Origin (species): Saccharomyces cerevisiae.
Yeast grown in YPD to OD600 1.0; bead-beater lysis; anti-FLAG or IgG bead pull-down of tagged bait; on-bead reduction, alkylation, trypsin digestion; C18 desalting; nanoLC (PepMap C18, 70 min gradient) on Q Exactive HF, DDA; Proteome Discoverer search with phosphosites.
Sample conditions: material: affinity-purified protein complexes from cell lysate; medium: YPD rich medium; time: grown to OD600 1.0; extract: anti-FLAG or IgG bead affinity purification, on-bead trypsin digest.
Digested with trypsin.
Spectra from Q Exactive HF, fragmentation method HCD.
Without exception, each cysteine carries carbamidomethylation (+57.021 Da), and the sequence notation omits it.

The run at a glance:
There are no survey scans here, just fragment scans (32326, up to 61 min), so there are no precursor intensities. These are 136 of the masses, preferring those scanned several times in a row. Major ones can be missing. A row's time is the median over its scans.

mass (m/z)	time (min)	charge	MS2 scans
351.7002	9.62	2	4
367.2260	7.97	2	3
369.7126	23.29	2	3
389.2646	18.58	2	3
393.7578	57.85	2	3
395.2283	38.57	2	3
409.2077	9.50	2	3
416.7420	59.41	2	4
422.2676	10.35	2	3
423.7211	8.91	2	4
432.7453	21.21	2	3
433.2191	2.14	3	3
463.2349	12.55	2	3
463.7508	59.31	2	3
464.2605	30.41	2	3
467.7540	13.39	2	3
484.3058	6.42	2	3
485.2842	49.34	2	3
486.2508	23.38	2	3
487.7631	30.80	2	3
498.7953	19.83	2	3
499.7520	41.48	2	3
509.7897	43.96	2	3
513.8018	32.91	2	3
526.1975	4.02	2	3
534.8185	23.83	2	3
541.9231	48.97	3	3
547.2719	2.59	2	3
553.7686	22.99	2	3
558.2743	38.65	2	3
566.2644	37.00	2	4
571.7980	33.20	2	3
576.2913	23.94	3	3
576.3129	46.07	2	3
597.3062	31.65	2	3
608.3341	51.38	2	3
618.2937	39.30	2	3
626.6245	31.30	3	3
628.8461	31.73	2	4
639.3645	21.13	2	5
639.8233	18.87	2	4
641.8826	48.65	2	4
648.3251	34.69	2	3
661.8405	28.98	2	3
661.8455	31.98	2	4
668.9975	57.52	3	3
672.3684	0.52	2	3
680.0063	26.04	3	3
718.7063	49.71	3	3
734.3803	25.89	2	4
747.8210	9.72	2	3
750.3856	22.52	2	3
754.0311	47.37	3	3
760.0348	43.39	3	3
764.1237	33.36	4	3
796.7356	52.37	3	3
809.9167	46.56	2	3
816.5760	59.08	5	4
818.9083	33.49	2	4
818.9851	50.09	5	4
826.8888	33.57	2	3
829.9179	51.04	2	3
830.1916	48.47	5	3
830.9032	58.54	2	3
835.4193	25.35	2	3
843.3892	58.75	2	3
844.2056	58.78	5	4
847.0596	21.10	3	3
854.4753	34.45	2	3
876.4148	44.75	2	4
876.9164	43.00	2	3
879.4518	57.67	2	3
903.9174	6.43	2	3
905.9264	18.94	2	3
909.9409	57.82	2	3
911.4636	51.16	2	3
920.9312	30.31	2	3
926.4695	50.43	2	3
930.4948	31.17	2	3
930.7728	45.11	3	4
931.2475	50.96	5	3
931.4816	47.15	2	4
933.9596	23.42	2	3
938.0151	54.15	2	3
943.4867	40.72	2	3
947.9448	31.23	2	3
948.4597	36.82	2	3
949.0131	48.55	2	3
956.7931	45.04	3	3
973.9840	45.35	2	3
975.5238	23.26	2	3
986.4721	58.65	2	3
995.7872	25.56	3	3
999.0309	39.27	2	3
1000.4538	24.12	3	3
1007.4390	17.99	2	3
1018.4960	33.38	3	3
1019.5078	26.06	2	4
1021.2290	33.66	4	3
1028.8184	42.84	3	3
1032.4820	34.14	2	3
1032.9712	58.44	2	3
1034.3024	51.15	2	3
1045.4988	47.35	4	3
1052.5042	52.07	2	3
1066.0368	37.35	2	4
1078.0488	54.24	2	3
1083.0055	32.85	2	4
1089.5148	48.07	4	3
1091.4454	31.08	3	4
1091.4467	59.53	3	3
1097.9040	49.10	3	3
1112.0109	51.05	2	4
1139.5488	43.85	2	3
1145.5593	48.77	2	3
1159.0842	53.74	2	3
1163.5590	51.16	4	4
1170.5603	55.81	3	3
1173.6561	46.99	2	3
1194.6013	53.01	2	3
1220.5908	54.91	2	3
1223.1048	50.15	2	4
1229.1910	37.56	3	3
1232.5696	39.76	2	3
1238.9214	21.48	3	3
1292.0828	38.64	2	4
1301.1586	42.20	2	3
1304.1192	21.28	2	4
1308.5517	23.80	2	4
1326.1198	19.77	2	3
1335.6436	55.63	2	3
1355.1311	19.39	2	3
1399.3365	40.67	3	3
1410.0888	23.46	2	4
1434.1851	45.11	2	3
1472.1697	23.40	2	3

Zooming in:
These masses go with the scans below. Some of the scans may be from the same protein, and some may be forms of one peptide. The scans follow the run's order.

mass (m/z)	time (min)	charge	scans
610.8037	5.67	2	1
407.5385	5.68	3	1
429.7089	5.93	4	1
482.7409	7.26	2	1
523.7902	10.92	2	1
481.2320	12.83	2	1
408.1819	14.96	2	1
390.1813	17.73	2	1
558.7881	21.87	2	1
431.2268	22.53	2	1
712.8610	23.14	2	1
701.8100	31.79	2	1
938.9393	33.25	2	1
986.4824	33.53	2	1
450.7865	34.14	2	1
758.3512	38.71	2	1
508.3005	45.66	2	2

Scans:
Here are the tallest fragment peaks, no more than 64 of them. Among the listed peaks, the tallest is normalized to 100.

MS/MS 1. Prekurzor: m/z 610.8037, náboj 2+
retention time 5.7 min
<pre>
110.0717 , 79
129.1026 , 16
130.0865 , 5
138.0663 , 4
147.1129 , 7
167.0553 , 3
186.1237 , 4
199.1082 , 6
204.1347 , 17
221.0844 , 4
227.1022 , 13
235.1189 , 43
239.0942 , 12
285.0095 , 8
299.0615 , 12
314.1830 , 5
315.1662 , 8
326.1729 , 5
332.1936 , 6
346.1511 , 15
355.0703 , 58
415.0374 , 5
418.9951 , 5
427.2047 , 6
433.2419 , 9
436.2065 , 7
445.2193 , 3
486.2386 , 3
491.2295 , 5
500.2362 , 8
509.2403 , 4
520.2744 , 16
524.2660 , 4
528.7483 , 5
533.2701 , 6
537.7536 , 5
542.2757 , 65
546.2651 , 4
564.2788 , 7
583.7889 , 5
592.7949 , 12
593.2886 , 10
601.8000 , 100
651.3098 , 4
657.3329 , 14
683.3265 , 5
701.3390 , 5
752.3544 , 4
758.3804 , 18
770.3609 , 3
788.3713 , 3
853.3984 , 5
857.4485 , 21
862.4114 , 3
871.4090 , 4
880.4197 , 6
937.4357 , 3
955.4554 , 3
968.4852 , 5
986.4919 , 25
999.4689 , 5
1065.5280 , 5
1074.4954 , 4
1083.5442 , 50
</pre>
Assignment: HPEVTHSTQGK
Confidence: high
From: GMP synthase [glutamine-hydrolyzing] (GUA1, P38625)
Fragment annotation: immonium H (110.0717); y1-H2O (129.1026); y1-NH3 (130.0865); y1 (147.1129); y2-H2O (186.1237); PE-CO internal (199.1082); y2 (204.1347); PE internal (227.1022); b2 (235.1189); y3-H2O (314.1830); y3-NH3 (315.1662); PEV internal (326.1729); y3 (332.1936); b3-H2O (346.1511); y4 (433.2419); b8-H2O²⁺ (436.2065); b9-H2O²⁺ (500.2362); b9²⁺ (509.2403); y5 (520.2744); b10-H2O²⁺ (528.7483); y10-H2O²⁺ (533.2701); b10²⁺ (537.7536); y10²⁺ (542.2757); b5-H2O (546.2651); b5 (564.2788); prec-H2O²⁺ (601.8000); PEVTHS internal (651.3098); y6 (657.3329); b6-H2O (683.3265); b6 (701.3390); y7 (758.3804); b7-H2O (770.3609); b7 (788.3713); y8 (857.4485); b8-H2O (871.4090); y9-H2O (968.4852); y9 (986.4919); b9-H2O (999.4689); y10-H2O (1065.5280); b10 (1074.4954); y10 (1083.5442)

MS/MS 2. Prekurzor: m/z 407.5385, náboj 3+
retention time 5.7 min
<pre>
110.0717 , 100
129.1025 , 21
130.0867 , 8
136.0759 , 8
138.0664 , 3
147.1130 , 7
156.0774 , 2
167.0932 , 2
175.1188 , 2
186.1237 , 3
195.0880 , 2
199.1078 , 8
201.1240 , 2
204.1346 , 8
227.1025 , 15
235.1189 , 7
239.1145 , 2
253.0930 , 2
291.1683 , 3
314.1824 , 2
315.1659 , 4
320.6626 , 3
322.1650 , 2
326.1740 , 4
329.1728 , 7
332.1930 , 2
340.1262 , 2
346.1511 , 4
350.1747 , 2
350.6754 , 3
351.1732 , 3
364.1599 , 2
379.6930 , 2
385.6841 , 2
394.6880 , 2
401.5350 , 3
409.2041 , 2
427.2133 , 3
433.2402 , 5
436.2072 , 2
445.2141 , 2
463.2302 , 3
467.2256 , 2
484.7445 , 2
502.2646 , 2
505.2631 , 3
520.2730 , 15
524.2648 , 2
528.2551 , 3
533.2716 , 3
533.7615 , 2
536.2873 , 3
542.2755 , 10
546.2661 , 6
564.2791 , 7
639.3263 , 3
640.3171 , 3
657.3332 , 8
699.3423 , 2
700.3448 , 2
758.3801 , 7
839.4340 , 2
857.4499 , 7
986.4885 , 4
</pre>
The same neutral mass as scan 1, in a different charge state and at about the same time. Shared peaks include that scan's y3, y4, y5, y6, y7, y8, y9 and y10²⁺.
Assignment: HPEVTHSTQGK
Confidence: high
From: GMP synthase [glutamine-hydrolyzing] (GUA1, P38625)
Fragment annotation: immonium H (110.0717); y1-H2O (129.1025); y1-NH3 (130.0867); y1 (147.1130); y2-H2O (186.1237); PE-CO internal (199.1078); VT internal (201.1240); y2 (204.1346); PE internal (227.1025); b2 (235.1189); TH internal (239.1145); y3-H2O (314.1824); y3-NH3 (315.1659); PEV internal (326.1740); y6²⁺ (329.1728); y3 (332.1930); b3-H2O (346.1511); b6²⁺ (351.1732); b3 (364.1599); y7²⁺ (379.6930); b7-H2O²⁺ (385.6841); b7²⁺ (394.6880); prec-H2O³⁺ (401.5350); y4 (433.2402); b8-H2O²⁺ (436.2072); b8²⁺ (445.2141); b4 (463.2302); EVTH internal (467.2256); y9-H2O²⁺ (484.7445); y5-H2O (502.2646); y5 (520.2730); y10-H2O²⁺ (533.2716); y10-NH3²⁺ (533.7615); a5 (536.2873); y10²⁺ (542.2755); b5-H2O (546.2661); b5 (564.2791); y6-H2O (639.3263); y6 (657.3332); y7 (758.3801); y8-H2O (839.4340); y8 (857.4499); y9 (986.4885)

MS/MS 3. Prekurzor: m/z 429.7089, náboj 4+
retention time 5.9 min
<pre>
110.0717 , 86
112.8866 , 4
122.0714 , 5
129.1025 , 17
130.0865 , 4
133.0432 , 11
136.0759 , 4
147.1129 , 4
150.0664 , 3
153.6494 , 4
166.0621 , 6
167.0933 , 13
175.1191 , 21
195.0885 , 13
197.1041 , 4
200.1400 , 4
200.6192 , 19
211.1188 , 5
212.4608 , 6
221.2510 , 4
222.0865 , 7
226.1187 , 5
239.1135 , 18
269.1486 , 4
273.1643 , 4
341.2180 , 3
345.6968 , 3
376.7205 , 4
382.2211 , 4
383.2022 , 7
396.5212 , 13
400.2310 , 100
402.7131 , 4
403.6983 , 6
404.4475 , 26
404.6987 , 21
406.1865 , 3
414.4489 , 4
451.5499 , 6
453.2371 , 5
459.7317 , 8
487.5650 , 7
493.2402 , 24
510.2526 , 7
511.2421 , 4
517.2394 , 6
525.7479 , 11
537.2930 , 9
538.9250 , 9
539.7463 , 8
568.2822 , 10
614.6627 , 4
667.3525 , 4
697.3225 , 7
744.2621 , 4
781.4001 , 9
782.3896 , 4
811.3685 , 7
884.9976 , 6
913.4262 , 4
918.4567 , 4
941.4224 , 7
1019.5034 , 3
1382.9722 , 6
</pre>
Assignment: THGRPEQVNCHPQR
Confidence: high
From: Glutamine--fructose-6-phosphate aminotransferase [isomerizing] (GFA1, P14742)
Fragment annotation: immonium H (110.0717); immonium C(cam) (133.0432); HG-CO internal (167.0933); y1 (175.1191); HG internal (195.0885); y3²⁺ (200.6192); a2 (211.1188); PQ internal (226.1187); b2 (239.1135); y4²⁺ (269.1486); y3-H2O (382.2211); y3-NH3 (383.2022); y3 (400.2310); b7²⁺ (403.6983); y13⁴⁺ (404.4475); y13⁴⁺ iso1 (404.6987); y6²⁺ (406.1865); b8²⁺ (453.2371); y12³⁺ (493.2402); b9²⁺ (510.2526); y8-NH3²⁺ (511.2421); y4 (537.2930); y13³⁺ (538.9250); y5 (697.3225); y6 (811.3685); b9 (1019.5034)

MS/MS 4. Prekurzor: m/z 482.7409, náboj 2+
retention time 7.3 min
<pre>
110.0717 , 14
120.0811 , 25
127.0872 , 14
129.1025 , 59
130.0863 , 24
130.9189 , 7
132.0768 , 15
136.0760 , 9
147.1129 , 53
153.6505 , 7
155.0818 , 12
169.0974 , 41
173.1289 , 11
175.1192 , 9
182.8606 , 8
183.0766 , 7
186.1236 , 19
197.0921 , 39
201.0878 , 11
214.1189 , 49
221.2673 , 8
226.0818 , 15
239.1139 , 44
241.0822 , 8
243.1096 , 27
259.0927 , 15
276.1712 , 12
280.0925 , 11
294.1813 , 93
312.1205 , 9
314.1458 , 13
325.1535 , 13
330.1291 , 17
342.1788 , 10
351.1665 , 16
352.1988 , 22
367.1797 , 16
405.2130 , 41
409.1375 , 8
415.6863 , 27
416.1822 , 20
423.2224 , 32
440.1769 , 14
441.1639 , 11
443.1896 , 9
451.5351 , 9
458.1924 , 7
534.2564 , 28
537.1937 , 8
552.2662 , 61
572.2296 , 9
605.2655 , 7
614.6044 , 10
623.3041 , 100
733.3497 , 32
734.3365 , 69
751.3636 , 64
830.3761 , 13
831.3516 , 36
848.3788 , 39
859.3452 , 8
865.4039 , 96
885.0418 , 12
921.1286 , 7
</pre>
Assignment: VNQAEEFK
Confidence: high
From: Ribosome-associated molecular chaperone SSB2 (SSB2, P40150) (or a close relative)
Fragment annotation: immonium F (120.0811); y1-H2O (129.1025); y1-NH3 (130.0863); y1 (147.1129); AE-H2O internal (183.0766); a2 (186.1236); b2-NH3 (197.0921); AE internal (201.0878); b2 (214.1189); EE-H2O internal (241.0822); NQ internal (243.1096); EE internal (259.0927); y2-H2O (276.1712); y2 (294.1813); AEE-H2O internal (312.1205); NQA internal (314.1458); b3-NH3 (325.1535); AEE internal (330.1291); b3 (342.1788); y6-H2O²⁺ (367.1797); y3-H2O (405.2130); y3 (423.2224); NQAE internal (443.1896); y4-H2O (534.2564); y4 (552.2662); y5 (623.3041); y6-H2O (733.3497); y6-NH3 (734.3365); y6 (751.3636); y7-NH3 (848.3788); y7 (865.4039)

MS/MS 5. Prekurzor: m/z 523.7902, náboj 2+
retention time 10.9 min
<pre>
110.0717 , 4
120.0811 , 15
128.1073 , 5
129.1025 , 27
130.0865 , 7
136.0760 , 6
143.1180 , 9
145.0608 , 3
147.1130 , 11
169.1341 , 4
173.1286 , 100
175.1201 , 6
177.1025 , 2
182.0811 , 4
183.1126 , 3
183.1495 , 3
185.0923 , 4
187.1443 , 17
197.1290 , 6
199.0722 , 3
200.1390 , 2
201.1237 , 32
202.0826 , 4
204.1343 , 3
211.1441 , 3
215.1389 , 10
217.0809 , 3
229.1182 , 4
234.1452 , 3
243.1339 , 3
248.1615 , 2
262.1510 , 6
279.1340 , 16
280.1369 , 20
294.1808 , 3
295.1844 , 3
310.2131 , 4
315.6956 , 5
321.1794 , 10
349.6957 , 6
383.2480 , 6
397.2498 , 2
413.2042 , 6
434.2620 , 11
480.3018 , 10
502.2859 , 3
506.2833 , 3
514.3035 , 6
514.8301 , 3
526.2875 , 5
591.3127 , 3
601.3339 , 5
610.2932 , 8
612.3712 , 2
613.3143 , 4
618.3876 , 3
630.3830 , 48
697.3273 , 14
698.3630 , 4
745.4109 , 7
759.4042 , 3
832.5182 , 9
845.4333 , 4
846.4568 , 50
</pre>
Assignment: TVTDPVLSSK
Confidence: high
From: Ribosome-associated molecular chaperone SSB2 (SSB2, P40150) (or a close relative)
Fragment annotation: y1-H2O (129.1025); y1-NH3 (130.0865); y1 (147.1130); PV-CO internal (169.1341); a2 (173.1286); b2-H2O (183.1126); PV internal (197.1290); TD-H2O internal (199.0722); b2 (201.1237); TD internal (217.0809); y2 (234.1452); PVL internal (310.2131); y6²⁺ (315.6956); y3 (321.1794); VTDP internal (413.2042); y4 (434.2620); y6-H2O (612.3712); b6 (613.3143); y6 (630.3830); y7 (745.4109); y8 (846.4568)

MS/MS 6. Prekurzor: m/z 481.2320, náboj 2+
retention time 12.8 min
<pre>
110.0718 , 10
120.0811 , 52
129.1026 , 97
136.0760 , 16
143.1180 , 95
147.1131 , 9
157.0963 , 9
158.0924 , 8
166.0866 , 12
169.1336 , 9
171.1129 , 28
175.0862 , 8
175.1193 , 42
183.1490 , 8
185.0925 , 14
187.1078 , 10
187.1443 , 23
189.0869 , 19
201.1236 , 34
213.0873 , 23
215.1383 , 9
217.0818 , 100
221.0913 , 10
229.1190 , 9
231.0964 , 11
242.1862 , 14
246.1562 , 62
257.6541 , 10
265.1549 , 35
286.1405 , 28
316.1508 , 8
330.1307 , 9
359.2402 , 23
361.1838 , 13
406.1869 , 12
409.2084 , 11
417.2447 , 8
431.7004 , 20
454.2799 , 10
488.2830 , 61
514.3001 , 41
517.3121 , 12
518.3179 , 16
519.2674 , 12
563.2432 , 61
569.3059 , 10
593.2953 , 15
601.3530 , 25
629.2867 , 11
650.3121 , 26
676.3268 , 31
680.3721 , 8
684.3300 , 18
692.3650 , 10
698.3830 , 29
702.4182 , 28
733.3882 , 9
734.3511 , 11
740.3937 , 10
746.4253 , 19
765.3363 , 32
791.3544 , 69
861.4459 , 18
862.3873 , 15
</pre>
Assignment: GLDISDDAR
Confidence: high
From: Ribosome-associated molecular chaperone SSB2 (SSB2, P40150) (or a close relative)
Fragment annotation: a2 (143.1180); y1-NH3 (158.0924); b2 (171.1129); y1 (175.1193); y2 (246.1562); b3 (286.1405); DIS internal (316.1508); y3 (361.1838); y5 (563.2432); y6 (676.3268); y7 (791.3544)

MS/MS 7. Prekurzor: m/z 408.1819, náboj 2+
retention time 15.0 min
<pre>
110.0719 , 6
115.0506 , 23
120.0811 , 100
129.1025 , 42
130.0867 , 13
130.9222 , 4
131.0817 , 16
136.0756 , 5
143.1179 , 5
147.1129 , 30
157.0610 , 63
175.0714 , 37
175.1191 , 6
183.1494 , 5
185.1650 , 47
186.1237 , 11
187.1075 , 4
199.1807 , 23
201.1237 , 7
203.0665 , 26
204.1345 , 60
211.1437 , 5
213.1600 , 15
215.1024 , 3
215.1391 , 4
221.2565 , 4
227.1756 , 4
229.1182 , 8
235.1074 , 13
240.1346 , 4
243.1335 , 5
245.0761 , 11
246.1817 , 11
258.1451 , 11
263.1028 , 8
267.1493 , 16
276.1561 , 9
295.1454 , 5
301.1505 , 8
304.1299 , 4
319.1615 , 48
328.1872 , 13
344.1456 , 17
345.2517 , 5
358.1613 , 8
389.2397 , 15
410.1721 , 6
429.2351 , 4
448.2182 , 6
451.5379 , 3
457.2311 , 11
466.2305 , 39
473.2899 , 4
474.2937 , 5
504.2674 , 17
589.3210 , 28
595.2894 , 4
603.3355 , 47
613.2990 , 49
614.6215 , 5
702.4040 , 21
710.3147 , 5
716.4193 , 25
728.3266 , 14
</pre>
Assignment: SDFFDGK
Confidence: high
From: Ribosome-associated molecular chaperone SSB2 (SSB2, P40150) (or a close relative)
Fragment annotation: immonium F (120.0811); y1-H2O (129.1025); y1-NH3 (130.0867); y1 (147.1129); a2 (175.0714); y2-H2O (186.1237); y2-NH3 (187.1075); b2 (203.0665); y2 (204.1345); DF-CO internal (235.1074); DF internal (263.1028); FF-CO internal (267.1493); FF internal (295.1454); y3-H2O (301.1505); y3 (319.1615); DFF internal (410.1721); y4-H2O (448.2182); y4 (466.2305); y5-H2O (595.2894); y5 (613.2990); y6-H2O (710.3147); y6 (728.3266)

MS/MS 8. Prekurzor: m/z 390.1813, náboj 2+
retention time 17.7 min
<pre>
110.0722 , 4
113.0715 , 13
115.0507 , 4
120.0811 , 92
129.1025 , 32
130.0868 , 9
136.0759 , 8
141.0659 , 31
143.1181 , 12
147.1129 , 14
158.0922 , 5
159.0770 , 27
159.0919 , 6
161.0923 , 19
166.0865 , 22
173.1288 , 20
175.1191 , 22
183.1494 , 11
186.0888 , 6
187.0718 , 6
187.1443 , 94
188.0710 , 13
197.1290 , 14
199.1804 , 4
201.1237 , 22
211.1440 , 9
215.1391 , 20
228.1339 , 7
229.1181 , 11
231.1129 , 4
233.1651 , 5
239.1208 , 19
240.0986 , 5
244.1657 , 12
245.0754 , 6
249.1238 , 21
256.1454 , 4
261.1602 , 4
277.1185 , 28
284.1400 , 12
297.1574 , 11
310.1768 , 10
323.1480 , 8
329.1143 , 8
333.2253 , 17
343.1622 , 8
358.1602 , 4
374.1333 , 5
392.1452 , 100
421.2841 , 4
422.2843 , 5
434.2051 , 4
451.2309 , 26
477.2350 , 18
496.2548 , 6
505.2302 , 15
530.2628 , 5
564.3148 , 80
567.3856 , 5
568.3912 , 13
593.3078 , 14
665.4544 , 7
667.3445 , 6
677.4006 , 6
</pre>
Assignment: FEDLNAA
Confidence: fairly high
From: Ribosome-associated molecular chaperone SSB2 (SSB2, P40150) (or a close relative)
Fragment annotation: immonium F (120.0811); y2 (161.0923); a2 (249.1238); b2 (277.1185); DLN internal (343.1622); EDL internal (358.1602); b3-H2O (374.1333); b3 (392.1452); a4 (477.2350); b4 (505.2302)

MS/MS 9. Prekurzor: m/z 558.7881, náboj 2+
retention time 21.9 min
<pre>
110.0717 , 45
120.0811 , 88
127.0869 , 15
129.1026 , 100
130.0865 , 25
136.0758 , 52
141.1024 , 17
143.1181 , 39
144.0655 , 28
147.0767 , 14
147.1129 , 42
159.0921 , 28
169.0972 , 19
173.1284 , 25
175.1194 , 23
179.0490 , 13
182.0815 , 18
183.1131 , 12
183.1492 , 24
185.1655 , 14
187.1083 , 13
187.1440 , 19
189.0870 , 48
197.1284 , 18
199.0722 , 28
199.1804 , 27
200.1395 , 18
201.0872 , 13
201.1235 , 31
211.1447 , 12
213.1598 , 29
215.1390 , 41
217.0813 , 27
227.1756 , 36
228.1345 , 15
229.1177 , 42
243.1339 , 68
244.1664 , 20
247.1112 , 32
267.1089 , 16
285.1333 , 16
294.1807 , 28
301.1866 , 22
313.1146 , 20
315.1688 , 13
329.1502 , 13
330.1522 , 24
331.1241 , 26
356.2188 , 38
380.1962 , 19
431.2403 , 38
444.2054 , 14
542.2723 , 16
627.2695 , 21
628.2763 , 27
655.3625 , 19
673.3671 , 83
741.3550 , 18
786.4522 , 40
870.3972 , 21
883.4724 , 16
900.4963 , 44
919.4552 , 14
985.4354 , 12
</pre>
Assignment: DTNLLEHFK
Confidence: high
From: Ribosome-associated molecular chaperone SSB2 (SSB2, P40150) (or a close relative)
Fragment annotation: immonium H (110.0717); immonium F (120.0811); y1-H2O (129.1026); y1-NH3 (130.0865); y1 (147.1129); a2 (189.0870); b2-H2O (199.0722); b2 (217.0813); y2 (294.1807); b3-H2O (313.1146); b3 (331.1241); LLE internal (356.2188); LEH internal (380.1962); y3 (431.2403); b4 (444.2054); y4-H2O (542.2723); y5-H2O (655.3625); y5 (673.3671); y6 (786.4522); y7-NH3 (883.4724); y7 (900.4963)

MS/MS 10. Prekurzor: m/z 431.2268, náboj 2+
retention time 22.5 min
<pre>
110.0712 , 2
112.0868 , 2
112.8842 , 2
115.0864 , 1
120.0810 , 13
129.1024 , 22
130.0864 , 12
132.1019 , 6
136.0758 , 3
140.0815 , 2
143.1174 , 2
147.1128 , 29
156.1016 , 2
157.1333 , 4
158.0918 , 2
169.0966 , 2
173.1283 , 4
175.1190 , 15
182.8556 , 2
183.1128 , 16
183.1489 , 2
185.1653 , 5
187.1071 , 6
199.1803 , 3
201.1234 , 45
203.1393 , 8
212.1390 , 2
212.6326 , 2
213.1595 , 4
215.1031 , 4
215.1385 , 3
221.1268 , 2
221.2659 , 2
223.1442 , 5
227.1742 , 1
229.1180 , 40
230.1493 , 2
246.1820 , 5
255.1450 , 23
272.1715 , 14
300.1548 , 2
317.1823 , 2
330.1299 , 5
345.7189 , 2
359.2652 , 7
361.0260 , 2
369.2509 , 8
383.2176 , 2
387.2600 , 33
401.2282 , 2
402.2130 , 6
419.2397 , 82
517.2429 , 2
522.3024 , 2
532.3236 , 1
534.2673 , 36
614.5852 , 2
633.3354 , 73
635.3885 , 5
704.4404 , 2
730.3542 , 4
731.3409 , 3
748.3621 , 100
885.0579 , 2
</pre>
Assignment: IDVDFPR
Confidence: high
From: Glutamine--fructose-6-phosphate aminotransferase [isomerizing] (GFA1, P14742)
Fragment annotation: immonium R-NH3 (112.0868); immonium F (120.0810); y1-NH3 (158.0918); y1 (175.1190); DV-CO internal (187.1071); a2 (201.1234); DV internal (215.1031); b2 (229.1180); y2-NH3 (255.1450); y2 (272.1715); DVD internal (330.1299); y3-H2O (401.2282); y3-NH3 (402.2130); y3 (419.2397); y4-NH3 (517.2429); y4 (534.2673); y5 (633.3354); y6-H2O (730.3542); y6-NH3 (731.3409); y6 (748.3621)

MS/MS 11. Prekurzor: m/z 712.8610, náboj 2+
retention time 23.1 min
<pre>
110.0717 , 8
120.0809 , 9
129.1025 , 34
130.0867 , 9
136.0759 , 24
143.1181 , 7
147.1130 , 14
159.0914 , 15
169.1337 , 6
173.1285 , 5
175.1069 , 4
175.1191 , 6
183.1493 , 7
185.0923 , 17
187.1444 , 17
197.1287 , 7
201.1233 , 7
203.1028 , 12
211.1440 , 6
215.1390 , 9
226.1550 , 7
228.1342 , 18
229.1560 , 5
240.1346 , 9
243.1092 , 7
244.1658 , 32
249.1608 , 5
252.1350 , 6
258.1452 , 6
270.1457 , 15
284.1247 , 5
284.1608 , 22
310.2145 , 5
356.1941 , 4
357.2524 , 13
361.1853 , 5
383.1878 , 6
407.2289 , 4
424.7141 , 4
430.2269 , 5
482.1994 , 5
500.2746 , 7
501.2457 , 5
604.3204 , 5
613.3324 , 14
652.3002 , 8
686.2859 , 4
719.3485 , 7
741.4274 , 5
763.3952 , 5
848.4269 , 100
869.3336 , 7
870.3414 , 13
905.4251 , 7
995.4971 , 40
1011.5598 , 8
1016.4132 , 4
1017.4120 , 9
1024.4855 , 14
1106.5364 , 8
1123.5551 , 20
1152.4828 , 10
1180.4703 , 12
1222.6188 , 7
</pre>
Assignment: TTVQFPVYQGER
Confidence: high
From: Ribosome-associated molecular chaperone SSB2 (SSB2, P40150) (or a close relative)
Fragment annotation: immonium F (120.0809); immonium Y (136.0759); a2 (175.1069); y1 (175.1191); b2-H2O (185.0923); b2 (203.1028); b3-H2O (284.1608); y3 (361.1853); y7²⁺ (424.7141); b4 (430.2269); y5 (652.3002); y7 (848.4269); y8 (995.4971); y9-NH3 (1106.5364); y9 (1123.5551); y10 (1222.6188)

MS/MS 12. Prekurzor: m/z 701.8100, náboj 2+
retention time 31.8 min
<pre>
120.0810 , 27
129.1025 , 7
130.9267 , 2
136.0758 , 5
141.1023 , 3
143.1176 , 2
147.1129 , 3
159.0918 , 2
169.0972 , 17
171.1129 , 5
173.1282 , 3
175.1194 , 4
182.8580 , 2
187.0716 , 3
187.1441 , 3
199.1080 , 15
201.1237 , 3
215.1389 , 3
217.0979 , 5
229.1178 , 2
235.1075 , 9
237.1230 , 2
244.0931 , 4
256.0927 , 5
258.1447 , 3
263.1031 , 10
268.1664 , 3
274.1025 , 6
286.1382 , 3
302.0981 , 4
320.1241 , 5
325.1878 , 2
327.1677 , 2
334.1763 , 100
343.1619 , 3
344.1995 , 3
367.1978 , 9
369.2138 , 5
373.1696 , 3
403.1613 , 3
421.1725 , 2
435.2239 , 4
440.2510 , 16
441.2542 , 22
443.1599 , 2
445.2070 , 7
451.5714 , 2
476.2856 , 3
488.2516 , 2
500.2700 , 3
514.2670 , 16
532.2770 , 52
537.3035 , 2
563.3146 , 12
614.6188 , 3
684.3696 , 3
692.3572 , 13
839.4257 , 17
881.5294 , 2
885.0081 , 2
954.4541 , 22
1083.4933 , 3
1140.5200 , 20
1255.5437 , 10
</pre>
Assignment: FDGEDFESSLTR
Confidence: high
From: Ribosome-associated molecular chaperone SSB2 (SSB2, P40150) (or a close relative)
Fragment annotation: immonium F (120.0810); y1 (175.1194); a2 (235.1075); b2 (263.1031); DGE internal (302.0981); b3 (320.1241); y4 (476.2856); y5 (563.3146); y6 (692.3572); y7 (839.4257); y8 (954.4541); y9 (1083.4933); y10 (1140.5200); y11 (1255.5437)

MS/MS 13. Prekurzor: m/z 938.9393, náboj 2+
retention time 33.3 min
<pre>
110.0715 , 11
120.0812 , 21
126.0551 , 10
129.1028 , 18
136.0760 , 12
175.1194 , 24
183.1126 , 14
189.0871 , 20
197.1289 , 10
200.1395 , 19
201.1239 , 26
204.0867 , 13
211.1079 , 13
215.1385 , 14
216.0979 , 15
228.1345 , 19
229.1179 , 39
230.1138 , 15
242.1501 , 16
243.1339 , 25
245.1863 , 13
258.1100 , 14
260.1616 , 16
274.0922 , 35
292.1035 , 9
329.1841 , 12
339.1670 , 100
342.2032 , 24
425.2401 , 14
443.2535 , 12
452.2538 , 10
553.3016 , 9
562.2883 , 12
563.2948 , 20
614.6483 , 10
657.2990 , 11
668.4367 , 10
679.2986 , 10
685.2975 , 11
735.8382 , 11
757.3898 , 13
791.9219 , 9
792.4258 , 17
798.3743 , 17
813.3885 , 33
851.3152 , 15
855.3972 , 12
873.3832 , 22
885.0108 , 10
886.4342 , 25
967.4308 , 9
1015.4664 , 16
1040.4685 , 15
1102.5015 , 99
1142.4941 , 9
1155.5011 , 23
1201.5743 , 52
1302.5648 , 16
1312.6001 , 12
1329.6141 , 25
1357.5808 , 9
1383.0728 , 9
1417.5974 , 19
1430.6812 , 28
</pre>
Assignment: STSGNTHLGGQDFDTNLL
Confidence: high
From: Ribosome-associated molecular chaperone SSB2 (SSB2, P40150) (or a close relative)
Fragment annotation: immonium H (110.0715); immonium F (120.0812); b2 (189.0871); LGG internal (228.1345); y2 (245.1863); b3-H2O (258.1100); TNL internal (329.1841); y3-NH3 (342.2032); y4-NH3 (443.2535); a7 (657.2990); b7 (685.2975); b8 (798.3743); b9 (855.3972); b17²⁺ (873.3832); b11 (1040.4685); b12 (1155.5011); b13 (1302.5648); y12-NH3 (1312.6001); b14 (1417.5974); y13 (1430.6812)

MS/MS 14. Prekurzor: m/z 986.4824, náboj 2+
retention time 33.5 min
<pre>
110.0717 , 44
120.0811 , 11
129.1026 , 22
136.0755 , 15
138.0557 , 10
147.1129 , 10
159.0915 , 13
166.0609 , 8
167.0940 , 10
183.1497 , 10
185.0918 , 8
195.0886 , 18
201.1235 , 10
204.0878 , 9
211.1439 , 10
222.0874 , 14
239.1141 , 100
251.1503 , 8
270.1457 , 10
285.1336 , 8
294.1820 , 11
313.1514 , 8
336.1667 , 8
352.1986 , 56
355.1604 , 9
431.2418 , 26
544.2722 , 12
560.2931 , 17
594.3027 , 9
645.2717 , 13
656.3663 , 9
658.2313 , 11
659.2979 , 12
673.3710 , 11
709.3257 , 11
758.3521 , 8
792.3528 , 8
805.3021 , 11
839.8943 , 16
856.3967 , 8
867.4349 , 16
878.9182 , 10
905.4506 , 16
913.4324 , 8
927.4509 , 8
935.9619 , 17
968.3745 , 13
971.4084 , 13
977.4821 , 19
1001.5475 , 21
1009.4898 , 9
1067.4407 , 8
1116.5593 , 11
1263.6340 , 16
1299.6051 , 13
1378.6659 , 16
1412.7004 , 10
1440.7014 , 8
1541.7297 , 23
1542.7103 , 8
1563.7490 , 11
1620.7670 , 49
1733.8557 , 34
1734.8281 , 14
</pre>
Relative to scan 9, this peptide measures about 855.39 Da heavier. Shared peaks include scan 9's y1, y2, y3 and y5. Moved by the same mass: that scan's b4 to 1299.6051 (b12 here).
Assignment: THLGGQDFDTNLLEHFK
Confidence: high
From: Ribosome-associated molecular chaperone SSB2 (SSB2, P40150) (or a close relative)
Fragment annotation: immonium H (110.0717); immonium F (120.0811); y1-H2O (129.1026); y1 (147.1129); b2 (239.1141); HL internal (251.1503); HF internal (285.1336); y2 (294.1820); b3 (352.1986); y3 (431.2418); y4 (560.2931); b6 (594.3027); y5 (673.3710); b7 (709.3257); b15²⁺ (839.8943); b8 (856.3967); y15²⁺ (867.4349); b16²⁺ (913.4324); y16-NH3²⁺ (927.4509); y16²⁺ (935.9619); prec-H2O²⁺ (977.4821); y8 (1001.5475); y9 (1116.5593); y10 (1263.6340); b12 (1299.6051); y11 (1378.6659); b13 (1412.7004); b14 (1541.7297); y13 (1563.7490); y14 (1620.7670); y15 (1733.8557)

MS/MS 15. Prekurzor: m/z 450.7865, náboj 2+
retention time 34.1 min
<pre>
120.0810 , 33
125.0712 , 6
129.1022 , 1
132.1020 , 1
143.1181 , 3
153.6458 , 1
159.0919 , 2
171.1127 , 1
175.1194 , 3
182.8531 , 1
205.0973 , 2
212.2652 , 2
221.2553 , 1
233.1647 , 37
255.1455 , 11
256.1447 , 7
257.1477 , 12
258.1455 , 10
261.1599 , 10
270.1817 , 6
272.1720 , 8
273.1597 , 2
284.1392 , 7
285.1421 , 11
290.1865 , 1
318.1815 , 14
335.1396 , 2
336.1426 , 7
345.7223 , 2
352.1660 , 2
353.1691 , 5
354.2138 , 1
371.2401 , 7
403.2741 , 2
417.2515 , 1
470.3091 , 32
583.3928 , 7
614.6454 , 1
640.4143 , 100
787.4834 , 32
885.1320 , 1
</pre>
Assignment: IFGIVVPR
Confidence: high
From: Ribosome-associated molecular chaperone SSB2 (SSB2, P40150)
Fragment annotation: immonium F (120.0810); GI-CO internal (143.1181); GI internal (171.1127); y1 (175.1194); FG internal (205.0973); a2 (233.1647); y2-NH3 (255.1455); b2 (261.1599); GIV internal (270.1817); y2 (272.1720); a3 (290.1865); b3 (318.1815); y3-NH3 (354.2138); y3 (371.2401); FGIV internal (417.2515); y4 (470.3091); y5 (583.3928); y6 (640.4143); y7 (787.4834)

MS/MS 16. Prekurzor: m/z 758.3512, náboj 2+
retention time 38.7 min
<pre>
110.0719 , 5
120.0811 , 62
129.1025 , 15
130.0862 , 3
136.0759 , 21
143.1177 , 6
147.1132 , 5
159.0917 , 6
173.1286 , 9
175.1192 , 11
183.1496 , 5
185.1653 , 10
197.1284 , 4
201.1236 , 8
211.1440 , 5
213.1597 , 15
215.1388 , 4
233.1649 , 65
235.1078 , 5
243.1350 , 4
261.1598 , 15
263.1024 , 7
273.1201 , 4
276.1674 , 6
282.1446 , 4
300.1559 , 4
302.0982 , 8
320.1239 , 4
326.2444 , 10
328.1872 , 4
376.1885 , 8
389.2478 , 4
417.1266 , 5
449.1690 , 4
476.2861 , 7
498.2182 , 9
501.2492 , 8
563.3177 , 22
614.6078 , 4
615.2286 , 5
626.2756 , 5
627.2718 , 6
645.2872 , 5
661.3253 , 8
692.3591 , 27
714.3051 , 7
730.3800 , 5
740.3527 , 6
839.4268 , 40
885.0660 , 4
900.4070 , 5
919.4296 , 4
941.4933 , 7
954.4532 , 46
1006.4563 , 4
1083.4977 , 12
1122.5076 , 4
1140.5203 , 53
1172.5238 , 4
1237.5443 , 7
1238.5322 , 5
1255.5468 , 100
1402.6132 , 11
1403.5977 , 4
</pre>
Relative to scan 12, this peptide measures about 113.08 Da heavier. The peaks in common include scan 12's y4, y5, y6, y7, y8, y9, y10 and y11. Shifted by that mass: that scan's b2 to 376.1885 (b3 here).
Assignment: LFDGEDFESSLTR
Confidence: high
From: Ribosome-associated molecular chaperone SSB2 (SSB2, P40150) (or a close relative)
Fragment annotation: immonium F (120.0811); SL-CO internal (173.1286); y1 (175.1192); LT-H2O internal (197.1284); SL internal (201.1236); LT internal (215.1388); a2 (233.1649); FD-CO internal (235.1078); b2 (261.1598); FD internal (263.1024); y2 (276.1674); DGE internal (302.0982); FDG internal (320.1239); b3 (376.1885); y3 (389.2478); DGED internal (417.1266); FDGE internal (449.1690); y4 (476.2861); y5 (563.3177); y6 (692.3591); y7 (839.4268); y8 (954.4532); y9 (1083.4977); y10-H2O (1122.5076); y10 (1140.5203); y11-H2O (1237.5443); y11 (1255.5468); y12 (1402.6132)

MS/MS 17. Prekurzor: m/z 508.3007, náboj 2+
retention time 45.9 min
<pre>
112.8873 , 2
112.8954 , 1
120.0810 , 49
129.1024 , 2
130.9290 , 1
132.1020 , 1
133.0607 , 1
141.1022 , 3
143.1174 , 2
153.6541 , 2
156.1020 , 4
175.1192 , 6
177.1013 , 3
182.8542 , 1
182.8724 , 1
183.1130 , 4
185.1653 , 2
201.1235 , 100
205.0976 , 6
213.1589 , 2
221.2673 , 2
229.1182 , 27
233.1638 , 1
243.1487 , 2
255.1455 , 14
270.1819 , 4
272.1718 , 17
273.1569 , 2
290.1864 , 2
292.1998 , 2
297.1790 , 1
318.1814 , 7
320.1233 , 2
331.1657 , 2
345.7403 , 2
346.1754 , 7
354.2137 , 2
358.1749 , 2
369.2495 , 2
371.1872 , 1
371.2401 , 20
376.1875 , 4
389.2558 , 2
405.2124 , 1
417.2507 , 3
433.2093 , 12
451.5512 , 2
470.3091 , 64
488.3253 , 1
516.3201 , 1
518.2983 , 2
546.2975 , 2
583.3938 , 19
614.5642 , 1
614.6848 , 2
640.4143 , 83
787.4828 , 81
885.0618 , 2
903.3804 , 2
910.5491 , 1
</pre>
Compared with scan 15, the neutral mass is about 115.03 Da heavier. Shared peaks include that scan's y1, y2, y3, y4, y5, y6 and y7. Shifted by that mass: scan 15's b2 to 376.1875 (b3 here), b3 to 433.2093 (b4 here).
Assignment: DIFGIVVPR
Confidence: high
From: Ribosome-associated molecular chaperone SSB2 (SSB2, P40150)
Fragment annotation: immonium F (120.0810); y1 (175.1192); FG-CO internal (177.1013); IV-CO internal (185.1653); a2 (201.1235); FG internal (205.0976); IV internal (213.1589); b2 (229.1182); y2-NH3 (255.1455); GIV internal (270.1819); y2 (272.1718); y5²⁺ (292.1998); IFG internal (318.1814); y3-NH3 (354.2137); b3-H2O (358.1749); GIVV internal (369.2495); y3 (371.2401); b3 (376.1875); a4 (405.2124); FGIV internal (417.2507); b4 (433.2093); y4 (470.3091); a5 (518.2983); b5 (546.2975); y5 (583.3938); y6 (640.4143); y7 (787.4828)

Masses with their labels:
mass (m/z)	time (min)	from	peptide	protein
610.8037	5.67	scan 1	HPEVTHSTQGK	GUA1
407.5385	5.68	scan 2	HPEVTHSTQGK	GUA1
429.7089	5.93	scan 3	THGRPEQVNCHPQR	GFA1
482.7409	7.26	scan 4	VNQAEEFK	SSB2 (or a close relative)
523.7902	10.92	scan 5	TVTDPVLSSK	SSB2 (or a close relative)
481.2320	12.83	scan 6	GLDISDDAR	SSB2 (or a close relative)
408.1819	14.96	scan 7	SDFFDGK	SSB2 (or a close relative)
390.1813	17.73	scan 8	FEDLNAA	SSB2 (or a close relative)
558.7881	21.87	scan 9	DTNLLEHFK	SSB2 (or a close relative)
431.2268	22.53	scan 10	IDVDFPR	GFA1
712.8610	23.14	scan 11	TTVQFPVYQGER	SSB2 (or a close relative)
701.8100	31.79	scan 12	FDGEDFESSLTR	SSB2 (or a close relative)
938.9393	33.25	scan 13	STSGNTHLGGQDFDTNLL	SSB2 (or a close relative)
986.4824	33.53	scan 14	THLGGQDFDTNLLEHFK	SSB2 (or a close relative)
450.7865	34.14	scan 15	IFGIVVPR	SSB2
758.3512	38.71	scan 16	LFDGEDFESSLTR	SSB2 (or a close relative)
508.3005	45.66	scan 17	DIFGIVVPR	SSB2

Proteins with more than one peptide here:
- Scans 3 and 10: 2 peptides of Glutamine--fructose-6-phosphate aminotransferase [isomerizing] (GFA1, P14742). These scans cover residues 90-103 and 702-708 of its 717 residues.
- Scans 4, 5, 6, 7, 8, 9, 11, 12, 13, 14, 15, 16 and 17: 13 peptides of Ribosome-associated molecular chaperone SSB2 (SSB2, P40150). These scans cover residues 224-245, 253-261, 290-302, 305-311, 354-360, 412-420, 440-451, 523-530 and 556-565 of its 613 residues. 11 of the peptides could also come from a close relative.